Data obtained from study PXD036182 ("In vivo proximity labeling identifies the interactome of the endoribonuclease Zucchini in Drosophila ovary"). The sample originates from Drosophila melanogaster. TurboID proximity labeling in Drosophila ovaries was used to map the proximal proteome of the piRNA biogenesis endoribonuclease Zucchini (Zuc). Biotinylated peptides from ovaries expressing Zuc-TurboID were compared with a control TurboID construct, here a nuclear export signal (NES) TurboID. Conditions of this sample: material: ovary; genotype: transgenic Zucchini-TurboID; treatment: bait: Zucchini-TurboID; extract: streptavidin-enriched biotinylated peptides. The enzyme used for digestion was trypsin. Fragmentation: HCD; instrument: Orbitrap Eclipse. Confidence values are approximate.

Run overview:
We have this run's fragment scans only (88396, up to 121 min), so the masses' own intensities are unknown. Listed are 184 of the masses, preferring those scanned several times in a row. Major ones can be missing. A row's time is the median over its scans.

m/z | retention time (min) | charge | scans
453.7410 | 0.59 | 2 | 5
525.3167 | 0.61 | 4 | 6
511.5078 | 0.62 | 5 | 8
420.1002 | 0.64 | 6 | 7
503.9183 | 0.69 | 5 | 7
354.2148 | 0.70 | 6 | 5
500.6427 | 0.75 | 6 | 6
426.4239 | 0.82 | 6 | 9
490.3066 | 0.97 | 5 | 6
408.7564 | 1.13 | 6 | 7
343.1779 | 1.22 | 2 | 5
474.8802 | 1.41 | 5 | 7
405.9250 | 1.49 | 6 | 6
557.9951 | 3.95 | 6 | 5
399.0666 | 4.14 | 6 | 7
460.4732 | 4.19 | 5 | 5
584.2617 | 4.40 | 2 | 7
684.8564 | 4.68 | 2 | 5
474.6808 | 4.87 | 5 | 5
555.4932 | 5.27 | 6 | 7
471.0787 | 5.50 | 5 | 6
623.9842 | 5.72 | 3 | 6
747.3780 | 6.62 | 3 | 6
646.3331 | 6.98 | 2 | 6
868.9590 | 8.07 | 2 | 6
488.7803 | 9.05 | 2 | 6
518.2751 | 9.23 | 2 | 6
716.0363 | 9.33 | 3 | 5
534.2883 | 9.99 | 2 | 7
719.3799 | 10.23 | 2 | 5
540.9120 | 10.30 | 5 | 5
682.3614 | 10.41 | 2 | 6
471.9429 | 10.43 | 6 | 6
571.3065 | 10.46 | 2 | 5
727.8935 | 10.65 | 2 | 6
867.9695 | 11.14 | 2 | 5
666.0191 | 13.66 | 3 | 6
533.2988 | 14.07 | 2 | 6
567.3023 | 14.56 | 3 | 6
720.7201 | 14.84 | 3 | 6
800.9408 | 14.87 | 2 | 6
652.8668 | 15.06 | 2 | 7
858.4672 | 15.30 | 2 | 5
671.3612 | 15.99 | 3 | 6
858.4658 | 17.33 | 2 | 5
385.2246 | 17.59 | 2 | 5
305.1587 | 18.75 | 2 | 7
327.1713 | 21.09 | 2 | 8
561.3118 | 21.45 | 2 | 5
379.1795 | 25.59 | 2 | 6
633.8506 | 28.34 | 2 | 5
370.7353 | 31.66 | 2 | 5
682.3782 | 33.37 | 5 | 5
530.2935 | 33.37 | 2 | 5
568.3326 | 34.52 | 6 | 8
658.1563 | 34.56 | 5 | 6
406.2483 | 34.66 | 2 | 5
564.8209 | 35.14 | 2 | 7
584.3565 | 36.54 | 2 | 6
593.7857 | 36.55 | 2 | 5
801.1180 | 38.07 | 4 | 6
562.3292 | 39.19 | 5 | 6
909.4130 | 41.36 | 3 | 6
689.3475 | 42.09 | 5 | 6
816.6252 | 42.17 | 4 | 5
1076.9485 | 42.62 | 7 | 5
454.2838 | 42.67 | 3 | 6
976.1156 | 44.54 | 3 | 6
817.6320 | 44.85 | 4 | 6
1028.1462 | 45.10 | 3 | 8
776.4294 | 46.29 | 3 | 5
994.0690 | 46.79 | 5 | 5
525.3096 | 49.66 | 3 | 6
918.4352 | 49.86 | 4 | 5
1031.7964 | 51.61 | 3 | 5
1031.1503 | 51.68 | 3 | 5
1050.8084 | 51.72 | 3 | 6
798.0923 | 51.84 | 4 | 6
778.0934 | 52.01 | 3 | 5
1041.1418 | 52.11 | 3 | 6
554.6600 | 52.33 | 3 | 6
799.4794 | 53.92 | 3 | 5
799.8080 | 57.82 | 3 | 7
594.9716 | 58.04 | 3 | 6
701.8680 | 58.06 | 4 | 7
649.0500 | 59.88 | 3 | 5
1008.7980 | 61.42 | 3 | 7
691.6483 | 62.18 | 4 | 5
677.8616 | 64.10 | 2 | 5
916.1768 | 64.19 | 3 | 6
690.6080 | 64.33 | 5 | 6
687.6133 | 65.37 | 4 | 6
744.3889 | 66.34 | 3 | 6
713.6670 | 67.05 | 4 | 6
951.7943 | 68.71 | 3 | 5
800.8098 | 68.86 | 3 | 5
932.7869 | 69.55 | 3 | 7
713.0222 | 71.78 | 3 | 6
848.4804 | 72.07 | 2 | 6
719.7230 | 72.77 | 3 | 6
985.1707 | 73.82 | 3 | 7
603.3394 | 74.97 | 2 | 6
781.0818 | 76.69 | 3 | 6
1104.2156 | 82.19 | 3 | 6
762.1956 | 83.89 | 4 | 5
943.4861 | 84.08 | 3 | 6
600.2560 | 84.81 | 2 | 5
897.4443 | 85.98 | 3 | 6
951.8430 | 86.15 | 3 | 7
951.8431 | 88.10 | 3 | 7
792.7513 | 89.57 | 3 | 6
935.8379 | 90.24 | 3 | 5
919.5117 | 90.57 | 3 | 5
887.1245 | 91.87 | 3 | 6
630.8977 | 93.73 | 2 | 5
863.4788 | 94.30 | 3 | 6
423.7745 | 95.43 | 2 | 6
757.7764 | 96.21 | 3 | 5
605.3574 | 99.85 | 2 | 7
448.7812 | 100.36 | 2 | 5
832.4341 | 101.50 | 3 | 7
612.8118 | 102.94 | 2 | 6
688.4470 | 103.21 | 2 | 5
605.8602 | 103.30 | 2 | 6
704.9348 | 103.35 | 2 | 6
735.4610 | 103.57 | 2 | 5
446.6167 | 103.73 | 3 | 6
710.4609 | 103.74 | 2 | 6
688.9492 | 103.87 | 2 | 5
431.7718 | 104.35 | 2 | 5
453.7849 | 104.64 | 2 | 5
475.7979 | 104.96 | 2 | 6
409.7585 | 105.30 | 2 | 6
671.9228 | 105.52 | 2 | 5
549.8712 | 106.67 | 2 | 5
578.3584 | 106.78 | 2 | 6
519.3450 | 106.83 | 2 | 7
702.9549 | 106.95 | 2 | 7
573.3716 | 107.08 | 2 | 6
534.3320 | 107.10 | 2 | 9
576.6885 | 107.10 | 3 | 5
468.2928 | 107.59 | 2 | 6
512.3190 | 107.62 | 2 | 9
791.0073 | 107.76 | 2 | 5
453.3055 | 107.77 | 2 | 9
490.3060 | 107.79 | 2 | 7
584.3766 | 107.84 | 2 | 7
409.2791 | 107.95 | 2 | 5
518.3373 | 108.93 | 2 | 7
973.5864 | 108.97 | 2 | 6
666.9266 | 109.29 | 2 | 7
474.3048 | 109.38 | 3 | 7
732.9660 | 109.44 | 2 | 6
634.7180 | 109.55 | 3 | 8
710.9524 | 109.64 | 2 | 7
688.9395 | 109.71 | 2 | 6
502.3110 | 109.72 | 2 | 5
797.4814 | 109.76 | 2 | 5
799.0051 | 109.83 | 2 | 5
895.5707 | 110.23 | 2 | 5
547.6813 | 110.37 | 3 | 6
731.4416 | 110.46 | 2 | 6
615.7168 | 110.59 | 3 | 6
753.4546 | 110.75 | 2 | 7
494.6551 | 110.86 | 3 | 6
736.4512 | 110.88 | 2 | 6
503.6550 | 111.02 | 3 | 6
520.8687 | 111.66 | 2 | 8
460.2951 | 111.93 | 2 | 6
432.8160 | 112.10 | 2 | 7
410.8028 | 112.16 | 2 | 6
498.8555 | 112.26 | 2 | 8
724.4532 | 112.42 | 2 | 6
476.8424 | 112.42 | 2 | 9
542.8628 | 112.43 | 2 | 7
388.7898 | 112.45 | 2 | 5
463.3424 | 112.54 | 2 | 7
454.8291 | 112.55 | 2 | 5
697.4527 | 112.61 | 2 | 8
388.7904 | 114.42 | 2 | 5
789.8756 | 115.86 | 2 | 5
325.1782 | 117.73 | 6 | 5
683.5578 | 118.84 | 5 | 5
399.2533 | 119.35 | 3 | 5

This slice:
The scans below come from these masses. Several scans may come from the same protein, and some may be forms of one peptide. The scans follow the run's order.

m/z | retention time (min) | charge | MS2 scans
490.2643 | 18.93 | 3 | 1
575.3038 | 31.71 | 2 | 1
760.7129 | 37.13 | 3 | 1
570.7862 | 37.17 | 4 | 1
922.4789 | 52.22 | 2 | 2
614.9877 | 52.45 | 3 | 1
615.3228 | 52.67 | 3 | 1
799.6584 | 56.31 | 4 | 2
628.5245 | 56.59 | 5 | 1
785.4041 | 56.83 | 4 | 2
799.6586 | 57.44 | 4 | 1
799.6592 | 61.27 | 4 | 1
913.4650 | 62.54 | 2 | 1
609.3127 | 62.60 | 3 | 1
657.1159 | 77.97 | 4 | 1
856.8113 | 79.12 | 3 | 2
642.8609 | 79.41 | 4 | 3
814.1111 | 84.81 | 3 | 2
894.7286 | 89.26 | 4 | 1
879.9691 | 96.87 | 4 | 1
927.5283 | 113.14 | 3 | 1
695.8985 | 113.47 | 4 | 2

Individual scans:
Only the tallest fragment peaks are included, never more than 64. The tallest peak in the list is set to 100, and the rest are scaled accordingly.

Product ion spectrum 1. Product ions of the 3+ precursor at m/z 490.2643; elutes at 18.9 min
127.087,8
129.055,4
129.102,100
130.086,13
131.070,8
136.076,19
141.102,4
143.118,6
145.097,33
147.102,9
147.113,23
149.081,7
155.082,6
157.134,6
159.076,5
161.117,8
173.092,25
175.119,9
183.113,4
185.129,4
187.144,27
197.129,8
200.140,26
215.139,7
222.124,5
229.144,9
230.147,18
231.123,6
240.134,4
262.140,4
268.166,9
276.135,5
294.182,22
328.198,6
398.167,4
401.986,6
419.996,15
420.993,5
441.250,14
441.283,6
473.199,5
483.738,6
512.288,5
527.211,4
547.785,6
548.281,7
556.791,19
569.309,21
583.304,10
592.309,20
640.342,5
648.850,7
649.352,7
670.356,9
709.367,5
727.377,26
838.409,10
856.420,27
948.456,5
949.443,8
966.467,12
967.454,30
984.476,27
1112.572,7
Annotated peaks: 147.113 (y1), 294.182 (y2), 441.250 (y3), 512.288 (y4), 569.309 (y5), 670.356 (y6), 727.377 (y7), 856.420 (y8), 984.476 (y9), 1112.572 (y10), 556.791 (y10++), 592.309 (y11++), 648.850 (y12++), 173.092 (b2), 129.102 (y1-H2O), 130.086 (y1-NH3), 709.367 (y7-H2O), 838.409 (y8-H2O), 966.467 (y9-H2O), 967.454 (y9-NH3), 483.738 (y9-H2O++), 547.785 (y10-H2O++), 548.281 (y10-NH3++), 583.304 (y11-H2O++), 640.342 (y12-NH3++), 155.082 (b2-H2O), 268.166 (b3-H2O), 145.097 (a2), 157.134 (int IA-CO), 159.076 (int GT), 185.129 (int IA), 187.144 (int TI-CO), 197.129 (int TI-H2O), 200.140 (int AK), 215.139 (int TI), 276.135 (int GAF), 328.198 (int AKQ), 441.283 (int IAKQ), 649.352 (y12++ isotope)
Assignment: ATIAKQEGTGAFFK, probability 99%

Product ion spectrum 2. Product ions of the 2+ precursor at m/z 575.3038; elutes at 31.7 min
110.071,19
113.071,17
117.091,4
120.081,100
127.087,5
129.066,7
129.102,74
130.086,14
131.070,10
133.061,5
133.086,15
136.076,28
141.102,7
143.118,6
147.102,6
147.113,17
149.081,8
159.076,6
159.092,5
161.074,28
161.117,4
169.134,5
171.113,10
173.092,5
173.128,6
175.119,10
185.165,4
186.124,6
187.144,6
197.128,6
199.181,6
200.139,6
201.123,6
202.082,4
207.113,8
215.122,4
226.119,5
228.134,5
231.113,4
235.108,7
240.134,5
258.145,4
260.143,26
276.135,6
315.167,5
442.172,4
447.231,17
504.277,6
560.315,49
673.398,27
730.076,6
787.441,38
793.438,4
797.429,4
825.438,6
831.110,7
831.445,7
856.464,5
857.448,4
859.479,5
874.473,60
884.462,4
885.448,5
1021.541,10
Annotated peaks: 133.061 (y2), 447.231 (y5), 560.315 (y6), 673.398 (y7), 787.441 (y8), 874.473 (y9), 1021.541 (y10), 129.066 (b2), 276.135 (b3), 859.479 (b8), 856.464 (y9-H2O), 857.448 (y9-NH3), 159.076 (int GT), 200.139 (int NI-CO), 202.082 (int SN), 207.113 (int FS-CO), 228.134 (int NI), 235.108 (int FS), 315.167 (int SNI), 120.081 (imm F)
Assignment: GAFSNILRGTGG, probability 99%

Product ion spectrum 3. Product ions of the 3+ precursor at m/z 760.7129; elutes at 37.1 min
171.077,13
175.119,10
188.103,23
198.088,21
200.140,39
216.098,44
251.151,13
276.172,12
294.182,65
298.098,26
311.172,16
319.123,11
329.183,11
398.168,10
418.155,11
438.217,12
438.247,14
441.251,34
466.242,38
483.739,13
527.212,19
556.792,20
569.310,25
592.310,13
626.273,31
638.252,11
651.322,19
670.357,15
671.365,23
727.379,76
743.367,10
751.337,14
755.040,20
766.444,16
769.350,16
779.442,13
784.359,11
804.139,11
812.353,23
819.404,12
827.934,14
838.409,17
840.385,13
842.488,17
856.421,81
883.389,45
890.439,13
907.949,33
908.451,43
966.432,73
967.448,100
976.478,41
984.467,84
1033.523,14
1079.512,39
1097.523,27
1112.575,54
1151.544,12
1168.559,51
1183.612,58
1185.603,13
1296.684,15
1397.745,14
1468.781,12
Against scan 1, this peptide measures about 811.35 Da heavier. Shared peaks include that scan's y3, y5, y6, y7, y8, y10, y10++ and y11++.
Annotated peaks: 294.182 (y2), 441.251 (y3), 569.310 (y5), 670.357 (y6), 727.379 (y7), 856.421 (y8), 1112.575 (y10), 556.792 (y10++), 1183.612 (y11), 592.310 (y11++), 1397.745 (y13), 1468.781 (y14), 827.934 (y15++), 907.949 (y16++), 976.478 (y17++), 651.322 (y17+++), 216.098 (b2), 329.183 (b3), 466.242 (b4), 626.273 (b5), 812.353 (b6), 883.389 (b7), 1097.523 (b9), 1168.559 (b10), 276.172 (y2-H2O), 838.409 (y8-H2O), 967.448 (y9-NH3), 483.739 (y9-H2O++), 198.088 (b2-H2O), 311.172 (b3-H2O), 398.168 (b6-NH3++), 966.432 (b8-H2O), 1079.512 (b9-H2O), 188.103 (a2), 438.247 (a4), 784.359 (a6), 755.040 (precursor-NH3+++), 200.140 (int AK), 251.151 (int LH), 298.098 (int HC[+57.0215]), 418.155 (int C[+57.0215]WA), 908.451 (y16++ isotope)
Assignment: NTLHC[+57.0215]WATIAKQEGTGAFFK, probability 99%

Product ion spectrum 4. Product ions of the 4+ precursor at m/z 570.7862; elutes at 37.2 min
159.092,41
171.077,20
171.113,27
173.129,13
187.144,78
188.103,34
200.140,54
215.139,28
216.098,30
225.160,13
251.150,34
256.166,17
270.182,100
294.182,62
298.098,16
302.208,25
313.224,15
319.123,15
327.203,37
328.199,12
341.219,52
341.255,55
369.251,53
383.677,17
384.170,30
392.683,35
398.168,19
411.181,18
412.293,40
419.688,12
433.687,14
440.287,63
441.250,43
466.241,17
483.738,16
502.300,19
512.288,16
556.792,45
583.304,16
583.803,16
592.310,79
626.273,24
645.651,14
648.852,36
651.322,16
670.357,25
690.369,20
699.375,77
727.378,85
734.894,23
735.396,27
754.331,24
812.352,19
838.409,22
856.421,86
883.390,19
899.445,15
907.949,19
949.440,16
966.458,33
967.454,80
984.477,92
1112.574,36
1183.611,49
The same neutral mass as scan 3, in a different charge state and at about the same time. The peaks in common include scan 3's y7, y8, y10, y10++, y11, y11++, y16++ and y17+++.
Annotated peaks: 294.182 (y2), 441.250 (y3), 512.288 (y4), 670.357 (y6), 727.378 (y7), 856.421 (y8), 984.477 (y9), 1112.574 (y10), 556.792 (y10++), 1183.611 (y11), 592.310 (y11++), 648.852 (y12++), 699.375 (y13++), 734.894 (y14++), 907.949 (y16++), 651.322 (y17+++), 216.098 (b2), 466.241 (b4), 626.273 (b5), 812.352 (b6), 883.390 (b7), 838.409 (y8-H2O), 967.454 (y9-NH3), 483.738 (y9-H2O++), 583.304 (y11-H2O++), 690.369 (y13-H2O++), 899.445 (y16-NH3++), 398.168 (b6-NH3++), 433.687 (b7-NH3++), 188.103 (a2), 187.144 (int TL-CO), 200.140 (int AK), 215.139 (int TL), 251.150 (int LH), 298.098 (int HC[+57.0215]), 313.224 (int IAK), 328.199 (int AKQ), 411.181 (int LHC[+57.0215]), 159.092 (imm W), 583.803 (y11-H2O++ isotope), 735.396 (y14++ isotope)
Assignment: NTLHC[+57.0215]WATIAKQEGTGAFFK, probability 99%

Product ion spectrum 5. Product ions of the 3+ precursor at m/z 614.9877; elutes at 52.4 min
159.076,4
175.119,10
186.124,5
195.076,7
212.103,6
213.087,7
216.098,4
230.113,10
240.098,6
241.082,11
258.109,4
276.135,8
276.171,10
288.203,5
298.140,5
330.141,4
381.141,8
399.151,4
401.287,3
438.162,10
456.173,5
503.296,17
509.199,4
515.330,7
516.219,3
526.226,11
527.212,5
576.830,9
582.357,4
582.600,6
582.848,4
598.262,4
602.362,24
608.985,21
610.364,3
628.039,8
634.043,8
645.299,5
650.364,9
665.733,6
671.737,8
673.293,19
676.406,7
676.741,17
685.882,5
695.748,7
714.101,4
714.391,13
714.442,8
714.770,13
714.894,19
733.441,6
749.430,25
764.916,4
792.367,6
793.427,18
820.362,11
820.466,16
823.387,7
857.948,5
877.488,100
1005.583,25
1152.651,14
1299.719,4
Annotated peaks: 175.119 (y1), 288.203 (y2), 401.287 (y3), 515.330 (y4), 602.362 (y5), 749.430 (y6), 820.466 (y7), 877.488 (y8), 1005.583 (y9), 503.296 (y9++), 1152.651 (y10), 576.830 (y10++), 1299.719 (y11), 650.364 (y11++), 685.882 (y12++), 714.391 (y13++), 764.916 (y14++), 793.427 (y15++), 857.948 (y16++), 258.109 (b2), 240.098 (b2-H2O), 241.082 (b2-NH3), 399.151 (b4-NH3), 456.173 (b5-NH3), 526.226 (b6-H2O), 527.212 (b6-NH3), 673.293 (b7-H2O), 820.362 (b8-H2O), 230.113 (a2), 608.985 (precursor-H2O+++), 159.076 (int GT), 186.124 (int KG), 216.098 (int GTG), 276.135 (int GAF), 276.171 (int FK), 714.894 (y13++ isotope)
Assignment: QEGTGAFFKGAFSNILR, probability 99%

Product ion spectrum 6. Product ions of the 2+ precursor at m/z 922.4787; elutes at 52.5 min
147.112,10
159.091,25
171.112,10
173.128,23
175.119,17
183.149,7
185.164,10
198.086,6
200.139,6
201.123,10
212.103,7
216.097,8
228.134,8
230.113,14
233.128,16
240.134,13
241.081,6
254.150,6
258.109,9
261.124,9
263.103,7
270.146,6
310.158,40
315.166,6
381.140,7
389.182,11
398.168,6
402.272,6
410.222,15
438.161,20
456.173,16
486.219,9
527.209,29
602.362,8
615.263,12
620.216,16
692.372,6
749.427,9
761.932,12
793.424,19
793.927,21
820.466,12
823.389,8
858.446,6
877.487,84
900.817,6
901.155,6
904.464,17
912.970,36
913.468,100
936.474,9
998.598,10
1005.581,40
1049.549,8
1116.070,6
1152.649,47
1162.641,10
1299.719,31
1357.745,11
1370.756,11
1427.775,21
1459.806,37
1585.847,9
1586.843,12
Annotated peaks: 175.119 (y1), 602.362 (y5), 749.427 (y6), 820.466 (y7), 877.487 (y8), 1005.581 (y9), 1152.649 (y10), 1299.719 (y11), 1370.756 (y12), 1427.775 (y13), 1585.847 (y15), 793.424 (y15++), 258.109 (b2), 241.081 (b2-NH3), 398.168 (b4-H2O), 456.173 (b5-NH3), 527.209 (b6-NH3), 230.113 (a2), 912.970 (precursor-H2O++), 913.468 (precursor-NH3++), 198.086 (int GTG-H2O), 200.139 (int NI-CO), 216.097 (int GTG), 228.134 (int NI), 315.166 (int SNI), 793.927 (y15++ isotope), 1586.843 (y15 isotope)
Assignment: QEGTGAFFKGAFSNILR selected as M+1, probability 99%

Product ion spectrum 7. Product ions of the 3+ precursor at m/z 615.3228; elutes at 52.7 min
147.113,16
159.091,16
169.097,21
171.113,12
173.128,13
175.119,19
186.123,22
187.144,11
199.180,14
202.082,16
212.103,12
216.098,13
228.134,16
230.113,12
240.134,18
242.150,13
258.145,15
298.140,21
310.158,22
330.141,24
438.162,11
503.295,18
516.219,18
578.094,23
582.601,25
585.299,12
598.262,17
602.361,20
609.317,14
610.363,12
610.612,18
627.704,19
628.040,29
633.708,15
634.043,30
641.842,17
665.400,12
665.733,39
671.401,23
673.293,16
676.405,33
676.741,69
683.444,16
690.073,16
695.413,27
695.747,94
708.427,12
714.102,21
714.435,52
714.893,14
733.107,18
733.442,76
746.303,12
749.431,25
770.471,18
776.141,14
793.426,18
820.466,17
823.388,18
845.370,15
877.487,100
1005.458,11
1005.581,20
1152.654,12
Annotated peaks: 175.119 (y1), 602.361 (y5), 749.431 (y6), 820.466 (y7), 877.487 (y8), 1005.581 (y9), 503.295 (y9++), 1152.654 (y10), 793.426 (y15++), 673.293 (b7-H2O), 230.113 (a2), 609.317 (precursor-NH3+++), 216.098 (int GTG)
Assignment: QEGTGAFFKGAFSNILR selected as M+1, probability 99%

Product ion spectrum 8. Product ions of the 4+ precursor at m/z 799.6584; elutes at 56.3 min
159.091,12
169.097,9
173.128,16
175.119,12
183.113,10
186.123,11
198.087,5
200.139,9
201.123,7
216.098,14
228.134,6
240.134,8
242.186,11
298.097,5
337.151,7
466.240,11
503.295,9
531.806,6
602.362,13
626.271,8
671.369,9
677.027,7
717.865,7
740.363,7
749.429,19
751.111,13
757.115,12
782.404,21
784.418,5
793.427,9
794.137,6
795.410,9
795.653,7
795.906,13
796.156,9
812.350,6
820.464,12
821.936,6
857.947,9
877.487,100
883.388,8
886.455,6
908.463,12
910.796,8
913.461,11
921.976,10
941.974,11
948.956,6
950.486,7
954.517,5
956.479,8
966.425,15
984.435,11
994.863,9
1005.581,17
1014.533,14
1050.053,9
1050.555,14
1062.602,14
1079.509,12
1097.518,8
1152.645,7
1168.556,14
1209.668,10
Annotated peaks: 175.119 (y1), 602.362 (y5), 749.429 (y6), 820.464 (y7), 877.487 (y8), 1005.581 (y9), 503.295 (y9++), 1152.645 (y10), 793.427 (y15++), 857.947 (y16++), 921.976 (y17++), 1014.533 (y18++), 1050.053 (y19++), 910.796 (y24+++), 956.479 (y25+++), 216.098 (b2), 466.240 (b4), 626.271 (b5), 812.350 (b6), 883.388 (b7), 984.435 (b8), 1097.518 (b9), 1168.556 (b10), 948.956 (b17++), 784.418 (y15-H2O++), 913.461 (y17-NH3++), 198.087 (b2-H2O), 966.425 (b8-H2O), 1079.509 (b9-H2O), 186.123 (int KG), 200.139 (int NI-CO), 228.134 (int NI), 298.097 (int HC[+57.0215]), 159.091 (imm W), 1050.555 (y19++ isotope)
Assignment: NTLHC[+57.0215]WATIAK[+57.0215]QEGTGAFFKGAFSNILR, probability 35% / NTLHC[+57.0215]WATIAKQEGTGAFFK[+57.0215]GAFSNILR, probability 25% / none of these, probability 40%
The fragments leave the site open.

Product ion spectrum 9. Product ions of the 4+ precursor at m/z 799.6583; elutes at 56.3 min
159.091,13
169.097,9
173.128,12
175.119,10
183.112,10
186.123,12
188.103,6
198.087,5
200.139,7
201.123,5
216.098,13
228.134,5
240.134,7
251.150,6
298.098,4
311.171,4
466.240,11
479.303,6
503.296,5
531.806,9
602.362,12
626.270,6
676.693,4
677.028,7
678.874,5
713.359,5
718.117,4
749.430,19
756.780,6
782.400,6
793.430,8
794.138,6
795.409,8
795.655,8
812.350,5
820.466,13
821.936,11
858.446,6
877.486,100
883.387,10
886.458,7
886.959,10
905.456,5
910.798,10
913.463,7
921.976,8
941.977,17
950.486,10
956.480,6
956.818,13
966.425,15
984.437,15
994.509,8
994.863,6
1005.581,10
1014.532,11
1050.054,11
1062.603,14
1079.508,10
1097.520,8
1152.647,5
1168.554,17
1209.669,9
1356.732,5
Compared with scan 3, this peptide measures about 915.49 Da heavier. Shared peaks include scan 3's b2, b4, b5, b6, b7, b9 and b10. Shifted by that mass, divided by the ion's charge: that scan's y2 to 1209.669 (y10 here), y3 to 1356.732 (y11 here), y10++ to 1014.532 (y18++ here), y11++ to 1050.054 (y19++ here), y17+++ to 956.480 (y25+++ here).
Annotated peaks: 175.119 (y1), 602.362 (y5), 749.430 (y6), 820.466 (y7), 877.486 (y8), 1062.603 (y9), 531.806 (y9++), 1209.669 (y10), 1356.732 (y11), 678.874 (y11++), 793.430 (y14++), 821.936 (y15++), 886.458 (y16++), 950.486 (y17++), 1014.532 (y18++), 676.693 (y18+++), 1050.054 (y19++), 910.798 (y24+++), 956.480 (y25+++), 216.098 (b2), 466.240 (b4), 626.270 (b5), 812.350 (b6), 883.387 (b7), 984.437 (b8), 1097.520 (b9), 1168.554 (b10), 941.977 (y17-NH3++), 198.087 (b2-H2O), 311.171 (b3-H2O), 966.425 (b8-H2O), 1079.508 (b9-H2O), 188.103 (a2), 795.409 (precursor-NH3++++), 200.139 (int AK), 228.134 (int NI), 251.150 (int LH), 298.098 (int HC[+57.0215]), 159.091 (imm W), 677.028 (y18+++ isotope), 795.655 (precursor-NH3++++ isotope), 886.959 (y16++ isotope), 956.818 (y25+++ isotope)
Assignment: NTLHC[+57.0215]WATIAKQEGTGAFFK[+57.0215]GAFSNILR, probability 75% / none of these, probability 25%

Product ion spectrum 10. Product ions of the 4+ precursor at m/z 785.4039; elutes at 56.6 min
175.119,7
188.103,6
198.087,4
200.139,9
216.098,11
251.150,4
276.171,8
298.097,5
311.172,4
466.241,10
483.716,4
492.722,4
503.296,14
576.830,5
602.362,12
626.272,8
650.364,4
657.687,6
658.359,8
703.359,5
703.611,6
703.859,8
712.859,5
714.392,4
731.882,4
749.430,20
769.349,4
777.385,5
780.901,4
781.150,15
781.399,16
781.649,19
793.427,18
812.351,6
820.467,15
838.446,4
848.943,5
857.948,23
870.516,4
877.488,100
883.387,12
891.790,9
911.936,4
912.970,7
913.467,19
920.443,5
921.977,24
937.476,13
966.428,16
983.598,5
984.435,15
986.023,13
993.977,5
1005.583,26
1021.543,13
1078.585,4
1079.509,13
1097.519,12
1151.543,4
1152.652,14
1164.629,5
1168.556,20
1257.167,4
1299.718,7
Against scan 3, this peptide measures about 858.47 Da heavier. Recurring here: scan 3's b2, b4, b5, b6, b7, b9 and b10. Moved by the same mass, divided by the ion's charge: that scan's y2 to 1152.652 (y10 here), y3 to 1299.718 (y11 here), y10++ to 986.023 (y18++ here), y11++ to 1021.543 (y19++ here), y15++ to 1257.167 (y23++ here).
Annotated peaks: 175.119 (y1), 602.362 (y5), 749.430 (y6), 820.467 (y7), 877.488 (y8), 1005.583 (y9), 503.296 (y9++), 1152.652 (y10), 576.830 (y10++), 1299.718 (y11), 650.364 (y11++), 714.392 (y13++), 793.427 (y15++), 857.948 (y16++), 921.977 (y17++), 986.023 (y18++), 657.687 (y18+++), 1021.543 (y19++), 1257.167 (y23++), 838.446 (y23+++), 891.790 (y24+++), 937.476 (y25+++), 703.359 (y25++++), 216.098 (b2), 466.241 (b4), 626.272 (b5), 812.351 (b6), 883.387 (b7), 984.435 (b8), 492.722 (b8++), 1097.519 (b9), 1168.556 (b10), 712.859 (b12++), 777.385 (b13++), 920.443 (b17++), 993.977 (b18++), 848.943 (y16-H2O++), 912.970 (y17-H2O++), 913.467 (y17-NH3++), 198.087 (b2-H2O), 311.172 (b3-H2O), 966.428 (b8-H2O), 483.716 (b8-H2O++), 1079.509 (b9-H2O), 703.859 (b12-H2O++), 911.936 (b17-NH3++), 188.103 (a2), 780.901 (precursor-H2O++++), 781.150 (precursor-NH3++++), 200.139 (int AK), 251.150 (int LH), 276.171 (int FK), 298.097 (int HC[+57.0215]), 703.611 (y25++++ isotope), 781.399 (precursor-NH3++++ isotope), 781.649 (precursor-NH3++++ 2nd isotope)
Assignment: NTLHC[+57.0215]WATIAKQEGTGAFFKGAFSNILR, probability 99%

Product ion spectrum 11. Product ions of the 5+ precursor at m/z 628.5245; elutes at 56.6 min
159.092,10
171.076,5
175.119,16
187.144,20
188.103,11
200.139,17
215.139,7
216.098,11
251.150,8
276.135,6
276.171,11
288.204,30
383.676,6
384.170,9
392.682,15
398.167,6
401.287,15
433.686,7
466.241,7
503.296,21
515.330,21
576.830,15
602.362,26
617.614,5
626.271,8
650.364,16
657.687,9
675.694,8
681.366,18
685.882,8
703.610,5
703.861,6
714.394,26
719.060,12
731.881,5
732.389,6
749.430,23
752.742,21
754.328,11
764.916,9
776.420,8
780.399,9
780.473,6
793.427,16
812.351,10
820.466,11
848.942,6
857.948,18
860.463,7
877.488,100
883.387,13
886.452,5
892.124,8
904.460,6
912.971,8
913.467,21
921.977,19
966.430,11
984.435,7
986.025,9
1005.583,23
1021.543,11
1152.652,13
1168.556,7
Same neutral mass as scan 10, at another charge and at about the same time. Recurring here: that scan's y11++, y13++, y15++, y16++, y17++, y18++, y18+++ and y19++.
Annotated peaks: 175.119 (y1), 288.204 (y2), 401.287 (y3), 515.330 (y4), 602.362 (y5), 749.430 (y6), 820.466 (y7), 877.488 (y8), 1005.583 (y9), 503.296 (y9++), 1152.652 (y10), 576.830 (y10++), 650.364 (y11++), 685.882 (y12++), 714.394 (y13++), 764.916 (y14++), 793.427 (y15++), 857.948 (y16++), 921.977 (y17++), 986.025 (y18++), 657.687 (y18+++), 1021.543 (y19++), 681.366 (y19+++), 719.060 (y20+++), 752.742 (y21+++), 776.420 (y22+++), 216.098 (b2), 466.241 (b4), 626.271 (b5), 812.351 (b6), 883.387 (b7), 984.435 (b8), 1168.556 (b10), 860.463 (y8-NH3), 848.942 (y16-H2O++), 912.971 (y17-H2O++), 913.467 (y17-NH3++), 398.167 (b6-NH3++), 433.686 (b7-NH3++), 966.430 (b8-H2O), 188.103 (a2), 187.144 (int TL-CO), 200.139 (int AK), 215.139 (int TL), 251.150 (int LH), 276.135 (int GAF), 276.171 (int FK), 159.092 (imm W)
Assignment: NTLHC[+57.0215]WATIAKQEGTGAFFKGAFSNILR, probability 99%

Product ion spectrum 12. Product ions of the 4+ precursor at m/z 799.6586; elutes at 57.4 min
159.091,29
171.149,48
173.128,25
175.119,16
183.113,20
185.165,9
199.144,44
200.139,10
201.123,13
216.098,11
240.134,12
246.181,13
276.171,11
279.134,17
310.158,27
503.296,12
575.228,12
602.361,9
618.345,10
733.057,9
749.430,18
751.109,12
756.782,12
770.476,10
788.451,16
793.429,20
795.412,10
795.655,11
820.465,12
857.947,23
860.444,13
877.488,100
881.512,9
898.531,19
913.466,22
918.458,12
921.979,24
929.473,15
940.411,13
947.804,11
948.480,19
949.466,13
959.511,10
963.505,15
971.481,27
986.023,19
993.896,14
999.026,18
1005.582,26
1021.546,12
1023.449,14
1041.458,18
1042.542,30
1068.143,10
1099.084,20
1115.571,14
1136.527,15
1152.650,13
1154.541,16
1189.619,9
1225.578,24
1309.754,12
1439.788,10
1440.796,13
Compared with scan 10, this peptide measures about 57.02 Da heavier. Shared peaks include that scan's y9, y9++, y10, y15++, y16++, y17++, y18++ and y19++. Shifted by that mass: that scan's b7 to 940.411, b8 to 1041.458, b9 to 1154.541, b10 to 1225.578.
Annotated peaks: 175.119 (y1), 602.361 (y5), 749.430 (y6), 820.465 (y7), 877.488 (y8), 1005.582 (y9), 503.296 (y9++), 1152.650 (y10), 793.429 (y15++), 857.947 (y16++), 921.979 (y17++), 986.023 (y18++), 1021.546 (y19++), 216.098 (b2), 940.411 (b7), 1041.458 (b8), 1154.541 (b9), 1225.578 (b10), 913.466 (y17-NH3++), 1023.449 (b8-H2O), 1136.527 (b9-H2O), 200.139 (int AK), 276.171 (int FK), 159.091 (imm W)
Assignment: NTLH[+57.0215]C[+57.0215]WATIAKQEGTGAFFKGAFSNILR, probability 55% / none of these, probability 45%

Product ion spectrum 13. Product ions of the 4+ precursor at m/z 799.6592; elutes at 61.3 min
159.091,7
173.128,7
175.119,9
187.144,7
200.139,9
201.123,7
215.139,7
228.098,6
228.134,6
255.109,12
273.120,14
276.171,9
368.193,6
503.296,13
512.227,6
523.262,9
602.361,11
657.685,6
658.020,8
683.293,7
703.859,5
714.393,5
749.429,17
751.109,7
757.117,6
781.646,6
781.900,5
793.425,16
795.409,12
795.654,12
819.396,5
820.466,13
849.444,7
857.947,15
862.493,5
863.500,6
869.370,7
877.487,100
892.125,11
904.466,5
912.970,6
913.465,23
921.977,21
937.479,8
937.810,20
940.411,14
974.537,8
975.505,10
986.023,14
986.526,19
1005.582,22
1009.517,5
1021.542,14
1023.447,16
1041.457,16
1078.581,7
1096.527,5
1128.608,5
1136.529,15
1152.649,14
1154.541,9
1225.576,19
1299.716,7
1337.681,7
Against scan 10, this peptide measures about 57.02 Da heavier. The peaks in common include that scan's y13++, y15++, y16++, y17++, y18++, y18+++, y19++ and y25+++. Shifted by that mass: that scan's b2 to 273.120, b4 to 523.262, b5 to 683.293, b6 to 869.370, b7 to 940.411.
Annotated peaks: 175.119 (y1), 602.361 (y5), 749.429 (y6), 820.466 (y7), 877.487 (y8), 1005.582 (y9), 503.296 (y9++), 1152.649 (y10), 1299.716 (y11), 714.393 (y13++), 793.425 (y15++), 857.947 (y16++), 921.977 (y17++), 986.023 (y18++), 657.685 (y18+++), 1021.542 (y19++), 1128.608 (y21++), 937.479 (y25+++), 273.120 (b2), 523.262 (b4), 683.293 (b5), 869.370 (b6), 940.411 (b7), 1041.457 (b8), 1154.541 (b9), 1225.576 (b10), 912.970 (y17-H2O++), 913.465 (y17-NH3++), 255.109 (b2-H2O), 368.193 (b3-H2O), 1023.447 (b8-H2O), 512.227 (b8-H2O++), 1136.529 (b9-H2O), 795.409 (precursor-NH3++++), 187.144 (int TL-CO), 200.139 (int AK), 215.139 (int TL), 228.134 (int NI), 276.171 (int FK), 159.091 (imm W), 658.020 (y18+++ isotope), 795.654 (precursor-NH3++++ isotope), 937.810 (y25+++ isotope), 986.526 (y18++ isotope)
Assignment: [+57.0215]-NTLHC[+57.0215]WATIAKQEGTGAFFKGAFSNILR, probability 75% / none of these, probability 25%

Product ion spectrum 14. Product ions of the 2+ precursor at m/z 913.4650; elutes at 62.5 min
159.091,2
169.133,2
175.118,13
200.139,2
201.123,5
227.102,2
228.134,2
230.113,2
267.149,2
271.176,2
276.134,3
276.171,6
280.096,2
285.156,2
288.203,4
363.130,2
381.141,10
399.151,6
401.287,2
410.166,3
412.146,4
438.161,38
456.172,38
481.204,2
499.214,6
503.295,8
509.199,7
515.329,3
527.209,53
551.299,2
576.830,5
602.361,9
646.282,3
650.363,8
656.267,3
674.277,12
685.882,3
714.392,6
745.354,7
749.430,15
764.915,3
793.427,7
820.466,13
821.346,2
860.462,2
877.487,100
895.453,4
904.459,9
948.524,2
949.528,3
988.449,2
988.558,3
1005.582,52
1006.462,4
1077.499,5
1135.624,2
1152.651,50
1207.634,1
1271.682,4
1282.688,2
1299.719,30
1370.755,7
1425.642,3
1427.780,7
Compared with scan 5, the neutral mass is about 17.03 Da lighter. Recurring here: scan 5's y10, y10++, y11, y11++, y12++, y13++, y14++ and y15++.
Annotated peaks: 175.118 (y1), 288.203 (y2), 401.287 (y3), 515.329 (y4), 602.361 (y5), 749.430 (y6), 820.466 (y7), 877.487 (y8), 1005.582 (y9), 503.295 (y9++), 1152.651 (y10), 576.830 (y10++), 1299.719 (y11), 650.363 (y11++), 1370.755 (y12), 685.882 (y12++), 1427.780 (y13), 714.392 (y13++), 764.915 (y14++), 793.427 (y15++), 399.151 (b4), 456.172 (b5), 527.209 (b6), 674.277 (b7), 821.346 (b8), 1006.462 (b10), 1077.499 (b11), 1425.642 (b14), 271.176 (y2-NH3), 860.462 (y8-NH3), 988.558 (y9-NH3), 1135.624 (y10-NH3), 1282.688 (y11-NH3), 280.096 (b3-H2O), 381.141 (b4-H2O), 438.161 (b5-H2O), 509.199 (b6-H2O), 656.267 (b7-H2O), 988.449 (b10-H2O), 499.214 (a6), 646.282 (a7), 904.459 (precursor-H2O++), 200.139 (int NI-CO), 228.134 (int NI), 230.113 (int TGA), 276.134 (int GAF), 276.171 (int FK)
Assignment: [-17.0265]-QEGTGAFFKGAFSNILR, probability 99%

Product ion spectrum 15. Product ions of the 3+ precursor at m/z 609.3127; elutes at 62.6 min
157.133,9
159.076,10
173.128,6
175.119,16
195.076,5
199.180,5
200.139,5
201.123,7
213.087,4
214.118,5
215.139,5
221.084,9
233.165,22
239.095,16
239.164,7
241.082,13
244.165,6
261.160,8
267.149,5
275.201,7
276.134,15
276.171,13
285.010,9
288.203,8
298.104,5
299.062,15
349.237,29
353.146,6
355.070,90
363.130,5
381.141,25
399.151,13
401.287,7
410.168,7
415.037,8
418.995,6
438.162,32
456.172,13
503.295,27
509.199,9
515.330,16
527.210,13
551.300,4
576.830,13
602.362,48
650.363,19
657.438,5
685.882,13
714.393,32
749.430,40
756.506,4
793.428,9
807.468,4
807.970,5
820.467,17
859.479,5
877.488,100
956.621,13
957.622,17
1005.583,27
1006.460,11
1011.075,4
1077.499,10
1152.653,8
Same neutral mass as scan 14, at another charge and at about the same time. Recurring here: scan 14's y9, y9++, y10, y10++, y11++, y12++, y13++ and y15++.
Annotated peaks: 175.119 (y1), 288.203 (y2), 401.287 (y3), 515.330 (y4), 602.362 (y5), 749.430 (y6), 820.467 (y7), 877.488 (y8), 1005.583 (y9), 503.295 (y9++), 1152.653 (y10), 576.830 (y10++), 650.363 (y11++), 685.882 (y12++), 714.393 (y13++), 793.428 (y15++), 241.082 (b2), 298.104 (b3), 399.151 (b4), 456.172 (b5), 527.210 (b6), 1006.460 (b10), 1077.499 (b11), 859.479 (y8-H2O), 381.141 (b4-H2O), 438.162 (b5-H2O), 509.199 (b6-H2O), 213.087 (a2), 159.076 (int GT), 276.134 (int GAF), 276.171 (int FK)
Assignment: [-17.0265]-QEGTGAFFKGAFSNILR, probability 99%

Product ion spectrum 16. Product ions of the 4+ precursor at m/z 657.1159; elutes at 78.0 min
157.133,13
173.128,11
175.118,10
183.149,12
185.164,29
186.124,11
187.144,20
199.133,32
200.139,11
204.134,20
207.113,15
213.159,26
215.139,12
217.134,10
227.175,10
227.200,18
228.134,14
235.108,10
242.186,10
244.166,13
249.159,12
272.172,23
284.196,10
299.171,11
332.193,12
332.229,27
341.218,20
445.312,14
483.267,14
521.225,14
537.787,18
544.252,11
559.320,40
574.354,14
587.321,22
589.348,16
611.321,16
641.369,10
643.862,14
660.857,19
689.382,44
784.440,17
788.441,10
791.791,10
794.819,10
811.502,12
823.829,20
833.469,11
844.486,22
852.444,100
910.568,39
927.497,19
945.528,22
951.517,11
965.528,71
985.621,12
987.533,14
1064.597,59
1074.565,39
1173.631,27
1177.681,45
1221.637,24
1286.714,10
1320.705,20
Annotated peaks: 204.134 (y1), 332.229 (y2), 445.312 (y3), 574.354 (y4), 689.382 (y5), 852.444 (y6), 965.528 (y7), 483.267 (y7++), 1064.597 (y8), 1177.681 (y9), 589.348 (y9++), 1074.565 (b11), 537.787 (b11++), 186.124 (y1-H2O), 341.218 (int NIL), 521.225 (int LYDE)
Assignment: GAFSNILRGTGGAFVLVLYDEIKK[+57.0215], probability 40% / none of these, probability 60%

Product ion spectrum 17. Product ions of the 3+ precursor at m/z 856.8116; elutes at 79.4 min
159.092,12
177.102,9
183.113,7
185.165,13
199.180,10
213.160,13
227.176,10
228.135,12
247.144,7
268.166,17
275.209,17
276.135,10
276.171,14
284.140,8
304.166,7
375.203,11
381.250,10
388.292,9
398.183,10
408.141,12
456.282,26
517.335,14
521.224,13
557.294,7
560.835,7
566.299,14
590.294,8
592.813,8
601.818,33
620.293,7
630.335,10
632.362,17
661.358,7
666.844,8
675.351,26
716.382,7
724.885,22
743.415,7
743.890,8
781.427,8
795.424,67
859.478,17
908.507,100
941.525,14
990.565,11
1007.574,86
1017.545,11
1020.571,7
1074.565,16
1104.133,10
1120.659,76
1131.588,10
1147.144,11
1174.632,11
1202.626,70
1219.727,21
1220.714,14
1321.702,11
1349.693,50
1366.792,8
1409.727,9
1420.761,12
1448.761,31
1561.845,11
Annotated peaks: 275.209 (y2), 388.292 (y3), 517.335 (y4), 632.362 (y5), 795.424 (y6), 908.507 (y7), 1007.574 (y8), 1120.659 (y9), 560.835 (y9++), 1219.727 (y10), 1366.792 (y11), 1147.144 (y21++), 276.135 (b3), 590.294 (b6), 859.478 (b8), 1017.545 (b10), 1074.565 (b11), 1131.588 (b12), 566.299 (b12++), 1202.626 (b13), 601.818 (b13++), 1349.693 (b14), 675.351 (b14++), 1448.761 (b15), 724.885 (b15++), 1561.845 (b16), 781.427 (b16++), 557.294 (b12-H2O++), 592.813 (b13-H2O++), 666.844 (b14-NH3++), 1174.632 (a13), 1321.702 (a14), 1420.761 (a15), 185.165 (int VL-CO), 199.180 (int IL-CO), 213.160 (int VL), 227.176 (int IL), 228.135 (int NI), 247.144 (int FV), 375.203 (int GAFV), 408.141 (int YDE), 521.224 (int LYDE)
Assignment: GAFSNILRGTGGAFVLVLYDEIKK, probability 99%

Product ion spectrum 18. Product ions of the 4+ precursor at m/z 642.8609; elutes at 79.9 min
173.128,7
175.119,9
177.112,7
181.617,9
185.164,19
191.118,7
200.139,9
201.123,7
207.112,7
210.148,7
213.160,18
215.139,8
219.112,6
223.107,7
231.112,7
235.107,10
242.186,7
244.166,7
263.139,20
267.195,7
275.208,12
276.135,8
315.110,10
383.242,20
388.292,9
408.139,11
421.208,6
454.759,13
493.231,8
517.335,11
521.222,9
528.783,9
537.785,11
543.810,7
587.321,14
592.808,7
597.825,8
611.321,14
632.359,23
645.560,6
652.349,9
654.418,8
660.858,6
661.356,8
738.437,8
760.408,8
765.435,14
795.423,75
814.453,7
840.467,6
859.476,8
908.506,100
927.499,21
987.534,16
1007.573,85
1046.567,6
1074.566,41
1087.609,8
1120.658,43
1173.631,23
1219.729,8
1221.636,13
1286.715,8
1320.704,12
Same neutral mass as scan 17, at another charge and at about the same time. Shared peaks include scan 17's y3, y4, y5, y6, y7, y8, y9 and y10.
Annotated peaks: 275.208 (y2), 388.292 (y3), 517.335 (y4), 632.359 (y5), 795.423 (y6), 908.506 (y7), 454.759 (y7++), 1007.573 (y8), 1120.658 (y9), 1219.729 (y10), 276.135 (b3), 859.476 (b8), 1074.566 (b11), 537.785 (b11++), 528.783 (b11-H2O++), 592.808 (b13-H2O++), 1046.567 (a11), 185.164 (int VL-CO), 191.118 (int AF-CO), 207.112 (int FS-CO), 213.160 (int VL), 219.112 (int AF), 235.107 (int FS), 242.186 (int IK), 408.139 (int YDE), 521.222 (int LYDE)
Assignment: GAFSNILRGTGGAFVLVLYDEIKK, probability 99%

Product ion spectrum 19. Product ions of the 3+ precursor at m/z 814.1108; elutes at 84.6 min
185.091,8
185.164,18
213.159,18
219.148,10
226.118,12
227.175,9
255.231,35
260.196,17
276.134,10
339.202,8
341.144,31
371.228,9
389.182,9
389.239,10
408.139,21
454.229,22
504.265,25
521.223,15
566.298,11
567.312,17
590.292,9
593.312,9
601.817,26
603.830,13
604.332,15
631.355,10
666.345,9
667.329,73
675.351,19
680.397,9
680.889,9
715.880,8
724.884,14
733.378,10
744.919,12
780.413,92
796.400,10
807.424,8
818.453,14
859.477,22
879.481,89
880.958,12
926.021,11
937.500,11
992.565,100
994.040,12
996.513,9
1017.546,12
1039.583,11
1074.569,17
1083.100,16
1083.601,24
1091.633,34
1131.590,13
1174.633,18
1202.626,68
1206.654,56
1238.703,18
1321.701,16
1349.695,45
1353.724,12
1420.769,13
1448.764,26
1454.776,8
Against scan 17, the neutral mass is about 128.10 Da lighter. Shared peaks include scan 17's b12, b12++, b13, b13++, b14, b14++, b15 and b15++. Shifted by that mass: scan 17's y3 to 260.196 (y2 here), y4 to 389.239 (y3 here), y5 to 504.265 (y4 here), y6 to 667.329 (y5 here), y7 to 780.413 (y6 here).
Annotated peaks: 260.196 (y2), 389.239 (y3), 504.265 (y4), 667.329 (y5), 780.413 (y6), 879.481 (y7), 992.565 (y8), 1091.633 (y9), 1238.703 (y10), 926.021 (y17++), 1039.583 (y19++), 1083.100 (y20++), 276.134 (b3), 590.292 (b6), 859.477 (b8), 1017.546 (b10), 1074.569 (b11), 1131.590 (b12), 566.298 (b12++), 1202.626 (b13), 601.817 (b13++), 1349.695 (b14), 675.351 (b14++), 1448.764 (b15), 724.884 (b15++), 371.228 (y3-H2O), 666.345 (b14-H2O++), 715.880 (b15-H2O++), 1174.633 (a13), 1321.701 (a14), 1420.769 (a15), 185.164 (int VL-CO), 213.159 (int VL), 227.175 (int IL), 408.139 (int YDE), 521.223 (int LYDE), 1083.601 (y20++ isotope)
Assignment: GAFSNILRGTGGAFVLVLYDEIK, probability 99%
Probable second peptide in the scan: DPQILLFSATFPLTVKNFMEK, charge 3, m/z 813.77; its peaks: 341.144 (b3), 454.229 (b4), 567.312 (b5), 680.397 (b6), 796.400 (y6), 996.513 (y8), 1206.654 (y10), 1353.724 (y11), 1454.776 (y12)

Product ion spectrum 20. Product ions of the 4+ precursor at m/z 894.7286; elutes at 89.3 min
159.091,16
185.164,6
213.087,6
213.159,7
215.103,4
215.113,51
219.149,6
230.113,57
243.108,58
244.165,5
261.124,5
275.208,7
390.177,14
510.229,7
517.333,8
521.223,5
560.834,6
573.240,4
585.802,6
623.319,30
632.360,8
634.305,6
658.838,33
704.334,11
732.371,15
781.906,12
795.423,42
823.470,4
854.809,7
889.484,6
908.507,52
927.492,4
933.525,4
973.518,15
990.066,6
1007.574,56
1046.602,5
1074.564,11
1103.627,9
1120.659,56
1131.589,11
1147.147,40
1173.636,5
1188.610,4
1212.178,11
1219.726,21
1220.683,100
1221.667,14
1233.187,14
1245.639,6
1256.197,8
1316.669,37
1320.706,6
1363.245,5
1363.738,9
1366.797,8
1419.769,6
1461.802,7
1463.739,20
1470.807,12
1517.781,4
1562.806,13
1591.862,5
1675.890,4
Compared with scan 18, this peptide measures about 1007.47 Da heavier. Recurring here: scan 18's y2, y4, y5, y6, y7, y8, y9 and y10.
Annotated peaks: 275.208 (y2), 517.333 (y4), 632.360 (y5), 795.423 (y6), 908.507 (y7), 1007.574 (y8), 1120.659 (y9), 560.834 (y9++), 1219.726 (y10), 1366.797 (y11), 933.525 (y17++), 990.066 (y18++), 1046.602 (y19++), 1103.627 (y20++), 1147.147 (y21++), 1220.683 (y22++), 1256.197 (y23++), 1212.178 (y22-NH3++), 230.113 (a2), 185.164 (int VL-CO), 213.159 (int VL), 521.223 (int LYDE)
Assignment: QEGTGAFFK[+42.0106]GAFSNILRGTGGAFVLVLYDEIKK, probability 80% / [+42.0106]-QEGTGAFFKGAFSNILRGTGGAFVLVLYDEIKK, probability 15%
The fragments leave the site open.

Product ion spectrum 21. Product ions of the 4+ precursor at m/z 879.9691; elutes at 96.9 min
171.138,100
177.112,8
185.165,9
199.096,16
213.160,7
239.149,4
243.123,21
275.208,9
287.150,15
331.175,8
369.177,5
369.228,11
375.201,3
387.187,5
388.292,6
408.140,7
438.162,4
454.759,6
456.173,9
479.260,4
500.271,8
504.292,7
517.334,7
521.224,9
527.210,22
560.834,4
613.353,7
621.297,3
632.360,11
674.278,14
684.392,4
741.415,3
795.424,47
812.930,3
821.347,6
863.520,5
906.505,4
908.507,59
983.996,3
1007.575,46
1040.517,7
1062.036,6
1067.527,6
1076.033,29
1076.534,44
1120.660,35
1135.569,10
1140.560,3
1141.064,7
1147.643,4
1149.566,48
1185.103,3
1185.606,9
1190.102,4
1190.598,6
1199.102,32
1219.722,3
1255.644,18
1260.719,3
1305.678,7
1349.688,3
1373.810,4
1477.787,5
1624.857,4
Relative to scan 14, this peptide measures about 1690.93 Da heavier. Shared peaks include scan 14's b5, b6, b7 and b8.
Annotated peaks: 275.208 (y2), 388.292 (y3), 517.334 (y4), 632.360 (y5), 795.424 (y6), 908.507 (y7), 454.759 (y7++), 1007.575 (y8), 504.292 (y8++), 1120.660 (y9), 560.834 (y9++), 1219.722 (y10), 456.173 (b5), 527.210 (b6), 674.278 (b7), 821.347 (b8), 1040.517 (b21++), 1076.033 (b22++), 1149.566 (b23++), 1199.102 (b24++), 1255.644 (b25++), 438.162 (b5-H2O), 1067.527 (b22-NH3++), 1140.560 (b23-H2O++), 1141.064 (b23-NH3++), 1190.102 (b24-H2O++), 1190.598 (b24-NH3++), 185.165 (int VL-CO), 213.160 (int VL), 375.201 (int GAFV), 408.140 (int YDE), 521.224 (int LYDE), 1076.534 (b22++ isotope)
Assignment: [-17.0265]-QEGTGAFFKGAFSNILRGTGGAFVLVLYDEIKK, probability 90%

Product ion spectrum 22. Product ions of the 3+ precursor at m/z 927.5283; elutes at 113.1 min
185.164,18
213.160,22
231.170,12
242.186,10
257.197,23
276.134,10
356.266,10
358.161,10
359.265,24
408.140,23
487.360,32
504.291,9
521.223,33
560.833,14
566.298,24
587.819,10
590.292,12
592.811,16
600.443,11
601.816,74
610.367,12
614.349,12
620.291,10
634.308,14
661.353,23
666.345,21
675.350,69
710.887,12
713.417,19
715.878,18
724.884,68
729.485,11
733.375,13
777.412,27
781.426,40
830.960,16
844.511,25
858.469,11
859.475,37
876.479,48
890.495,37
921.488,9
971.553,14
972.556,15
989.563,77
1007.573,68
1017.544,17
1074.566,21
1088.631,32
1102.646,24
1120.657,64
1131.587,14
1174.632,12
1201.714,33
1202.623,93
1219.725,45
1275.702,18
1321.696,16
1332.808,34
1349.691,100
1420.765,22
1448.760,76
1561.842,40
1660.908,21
Against scan 18, this peptide measures about 212.15 Da heavier. Shared peaks include scan 18's b3, b8 and b11. Moved by the same mass: scan 18's y2 to 487.360 (y4 here), y3 to 600.443 (y5 here), y4 to 729.485 (y6 here), y5 to 844.511 (y7 here), y6 to 1007.573 (y8 here).
Annotated peaks: 231.170 (y2), 359.265 (y3), 487.360 (y4), 600.443 (y5), 729.485 (y6), 844.511 (y7), 1007.573 (y8), 504.291 (y8++), 1120.657 (y9), 560.833 (y9++), 1219.725 (y10), 610.367 (y10++), 1332.808 (y11), 276.134 (b3), 590.292 (b6), 859.475 (b8), 1017.544 (b10), 1074.566 (b11), 1131.587 (b12), 566.298 (b12++), 1202.623 (b13), 601.816 (b13++), 1349.691 (b14), 675.350 (b14++), 1448.760 (b15), 724.884 (b15++), 1561.842 (b16), 781.426 (b16++), 1660.908 (b17), 830.960 (b17++), 1275.702 (b24++), 213.160 (y2-H2O), 989.563 (y8-H2O), 1102.646 (y9-H2O), 1201.714 (y10-H2O), 592.811 (b13-H2O++), 666.345 (b14-H2O++), 715.878 (b15-H2O++), 1174.632 (a13), 1321.696 (a14), 1420.765 (a15), 242.186 (int IK), 257.197 (int KK), 356.266 (int KKV), 358.161 (int DEI), 408.140 (int YDE), 521.223 (int LYDE)
Assignment: GAFSNILRGTGGAFVLVLYDEIKKVL, probability 99%

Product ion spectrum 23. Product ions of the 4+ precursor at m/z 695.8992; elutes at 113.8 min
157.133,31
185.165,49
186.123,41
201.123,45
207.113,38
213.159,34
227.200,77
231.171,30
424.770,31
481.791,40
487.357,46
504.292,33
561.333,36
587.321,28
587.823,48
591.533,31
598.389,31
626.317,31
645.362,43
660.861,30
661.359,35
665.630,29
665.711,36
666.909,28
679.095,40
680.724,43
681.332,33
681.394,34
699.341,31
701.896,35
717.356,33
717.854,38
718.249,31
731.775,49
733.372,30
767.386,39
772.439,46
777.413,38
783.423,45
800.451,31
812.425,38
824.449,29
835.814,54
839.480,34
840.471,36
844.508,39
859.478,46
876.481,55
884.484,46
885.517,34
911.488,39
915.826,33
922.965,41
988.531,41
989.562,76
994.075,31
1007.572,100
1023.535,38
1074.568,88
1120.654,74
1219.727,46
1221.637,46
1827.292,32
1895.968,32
The same neutral mass as scan 22, at another charge. The peaks in common include scan 22's b11, y2, y4, y7, y8, y8++, y9 and y10.
Annotated peaks: 231.171 (y2), 487.357 (y4), 844.508 (y7), 1007.572 (y8), 504.292 (y8++), 1120.654 (y9), 1219.727 (y10), 666.909 (y11++), 835.814 (y23+++), 859.478 (b8), 1074.568 (b11), 213.159 (y2-H2O), 989.562 (y8-H2O)
Assignment: GAFSNILRGTGGAFVLVLYDEIKKVL, probability 90%

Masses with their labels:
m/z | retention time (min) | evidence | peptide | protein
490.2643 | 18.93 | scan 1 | ATIAKQEGTGAFFK | sesB
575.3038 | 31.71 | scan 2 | GAFSNILRGTGG | sesB
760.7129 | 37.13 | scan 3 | NTLHC[+57.0215]WATIAKQEGTGAFFK | sesB
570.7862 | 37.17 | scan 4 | NTLHC[+57.0215]WATIAKQEGTGAFFK | sesB
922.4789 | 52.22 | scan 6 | QEGTGAFFKGAFSNILR selected as M+1 | sesB
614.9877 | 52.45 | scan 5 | QEGTGAFFKGAFSNILR | sesB
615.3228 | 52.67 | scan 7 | QEGTGAFFKGAFSNILR selected as M+1 | sesB
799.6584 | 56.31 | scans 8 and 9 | NTLHC[+57.0215]WATIAKQEGTGAFFK[+57.0215]GAFSNILR (uncertain) | sesB, if the peptide is right
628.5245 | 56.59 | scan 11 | NTLHC[+57.0215]WATIAKQEGTGAFFKGAFSNILR | sesB
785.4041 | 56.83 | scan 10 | NTLHC[+57.0215]WATIAKQEGTGAFFKGAFSNILR | sesB
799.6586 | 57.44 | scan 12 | NTLH[+57.0215]C[+57.0215]WATIAKQEGTGAFFKGAFSNILR (uncertain) | sesB, if the peptide is right
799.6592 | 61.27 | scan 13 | [+57.0215]-NTLHC[+57.0215]WATIAKQEGTGAFFKGAFSNILR (uncertain) | sesB, if the peptide is right
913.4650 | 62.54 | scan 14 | [-17.0265]-QEGTGAFFKGAFSNILR | sesB
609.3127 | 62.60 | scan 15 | [-17.0265]-QEGTGAFFKGAFSNILR | sesB
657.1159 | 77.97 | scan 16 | GAFSNILRGTGGAFVLVLYDEIKK[+57.0215] (only a guess) | sesB, if the peptide is right
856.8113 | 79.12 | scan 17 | GAFSNILRGTGGAFVLVLYDEIKK | sesB
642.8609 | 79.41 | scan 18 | GAFSNILRGTGGAFVLVLYDEIKK | sesB
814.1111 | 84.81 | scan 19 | GAFSNILRGTGGAFVLVLYDEIK | sesB
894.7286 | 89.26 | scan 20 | QEGTGAFFK[+42.0106]GAFSNILRGTGGAFVLVLYDEIKK (site uncertain) | sesB
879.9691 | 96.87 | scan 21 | [-17.0265]-QEGTGAFFKGAFSNILRGTGGAFVLVLYDEIKK | sesB
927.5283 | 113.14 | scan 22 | GAFSNILRGTGGAFVLVLYDEIKKVL | sesB
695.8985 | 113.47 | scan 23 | GAFSNILRGTGGAFVLVLYDEIKKVL | sesB

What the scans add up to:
- Scans 1, 2, 3, 4, 5, 6, 7, 10, 11, 14, 15, 17, 18, 19, 20, 21, 22 and 23: 9 peptides of ADP,ATP carrier protein (sesB, Q26365). These scans cover residues 267-312 of its 312 residues. Scans 8, 9, 12, 13 and 16 may belong here too.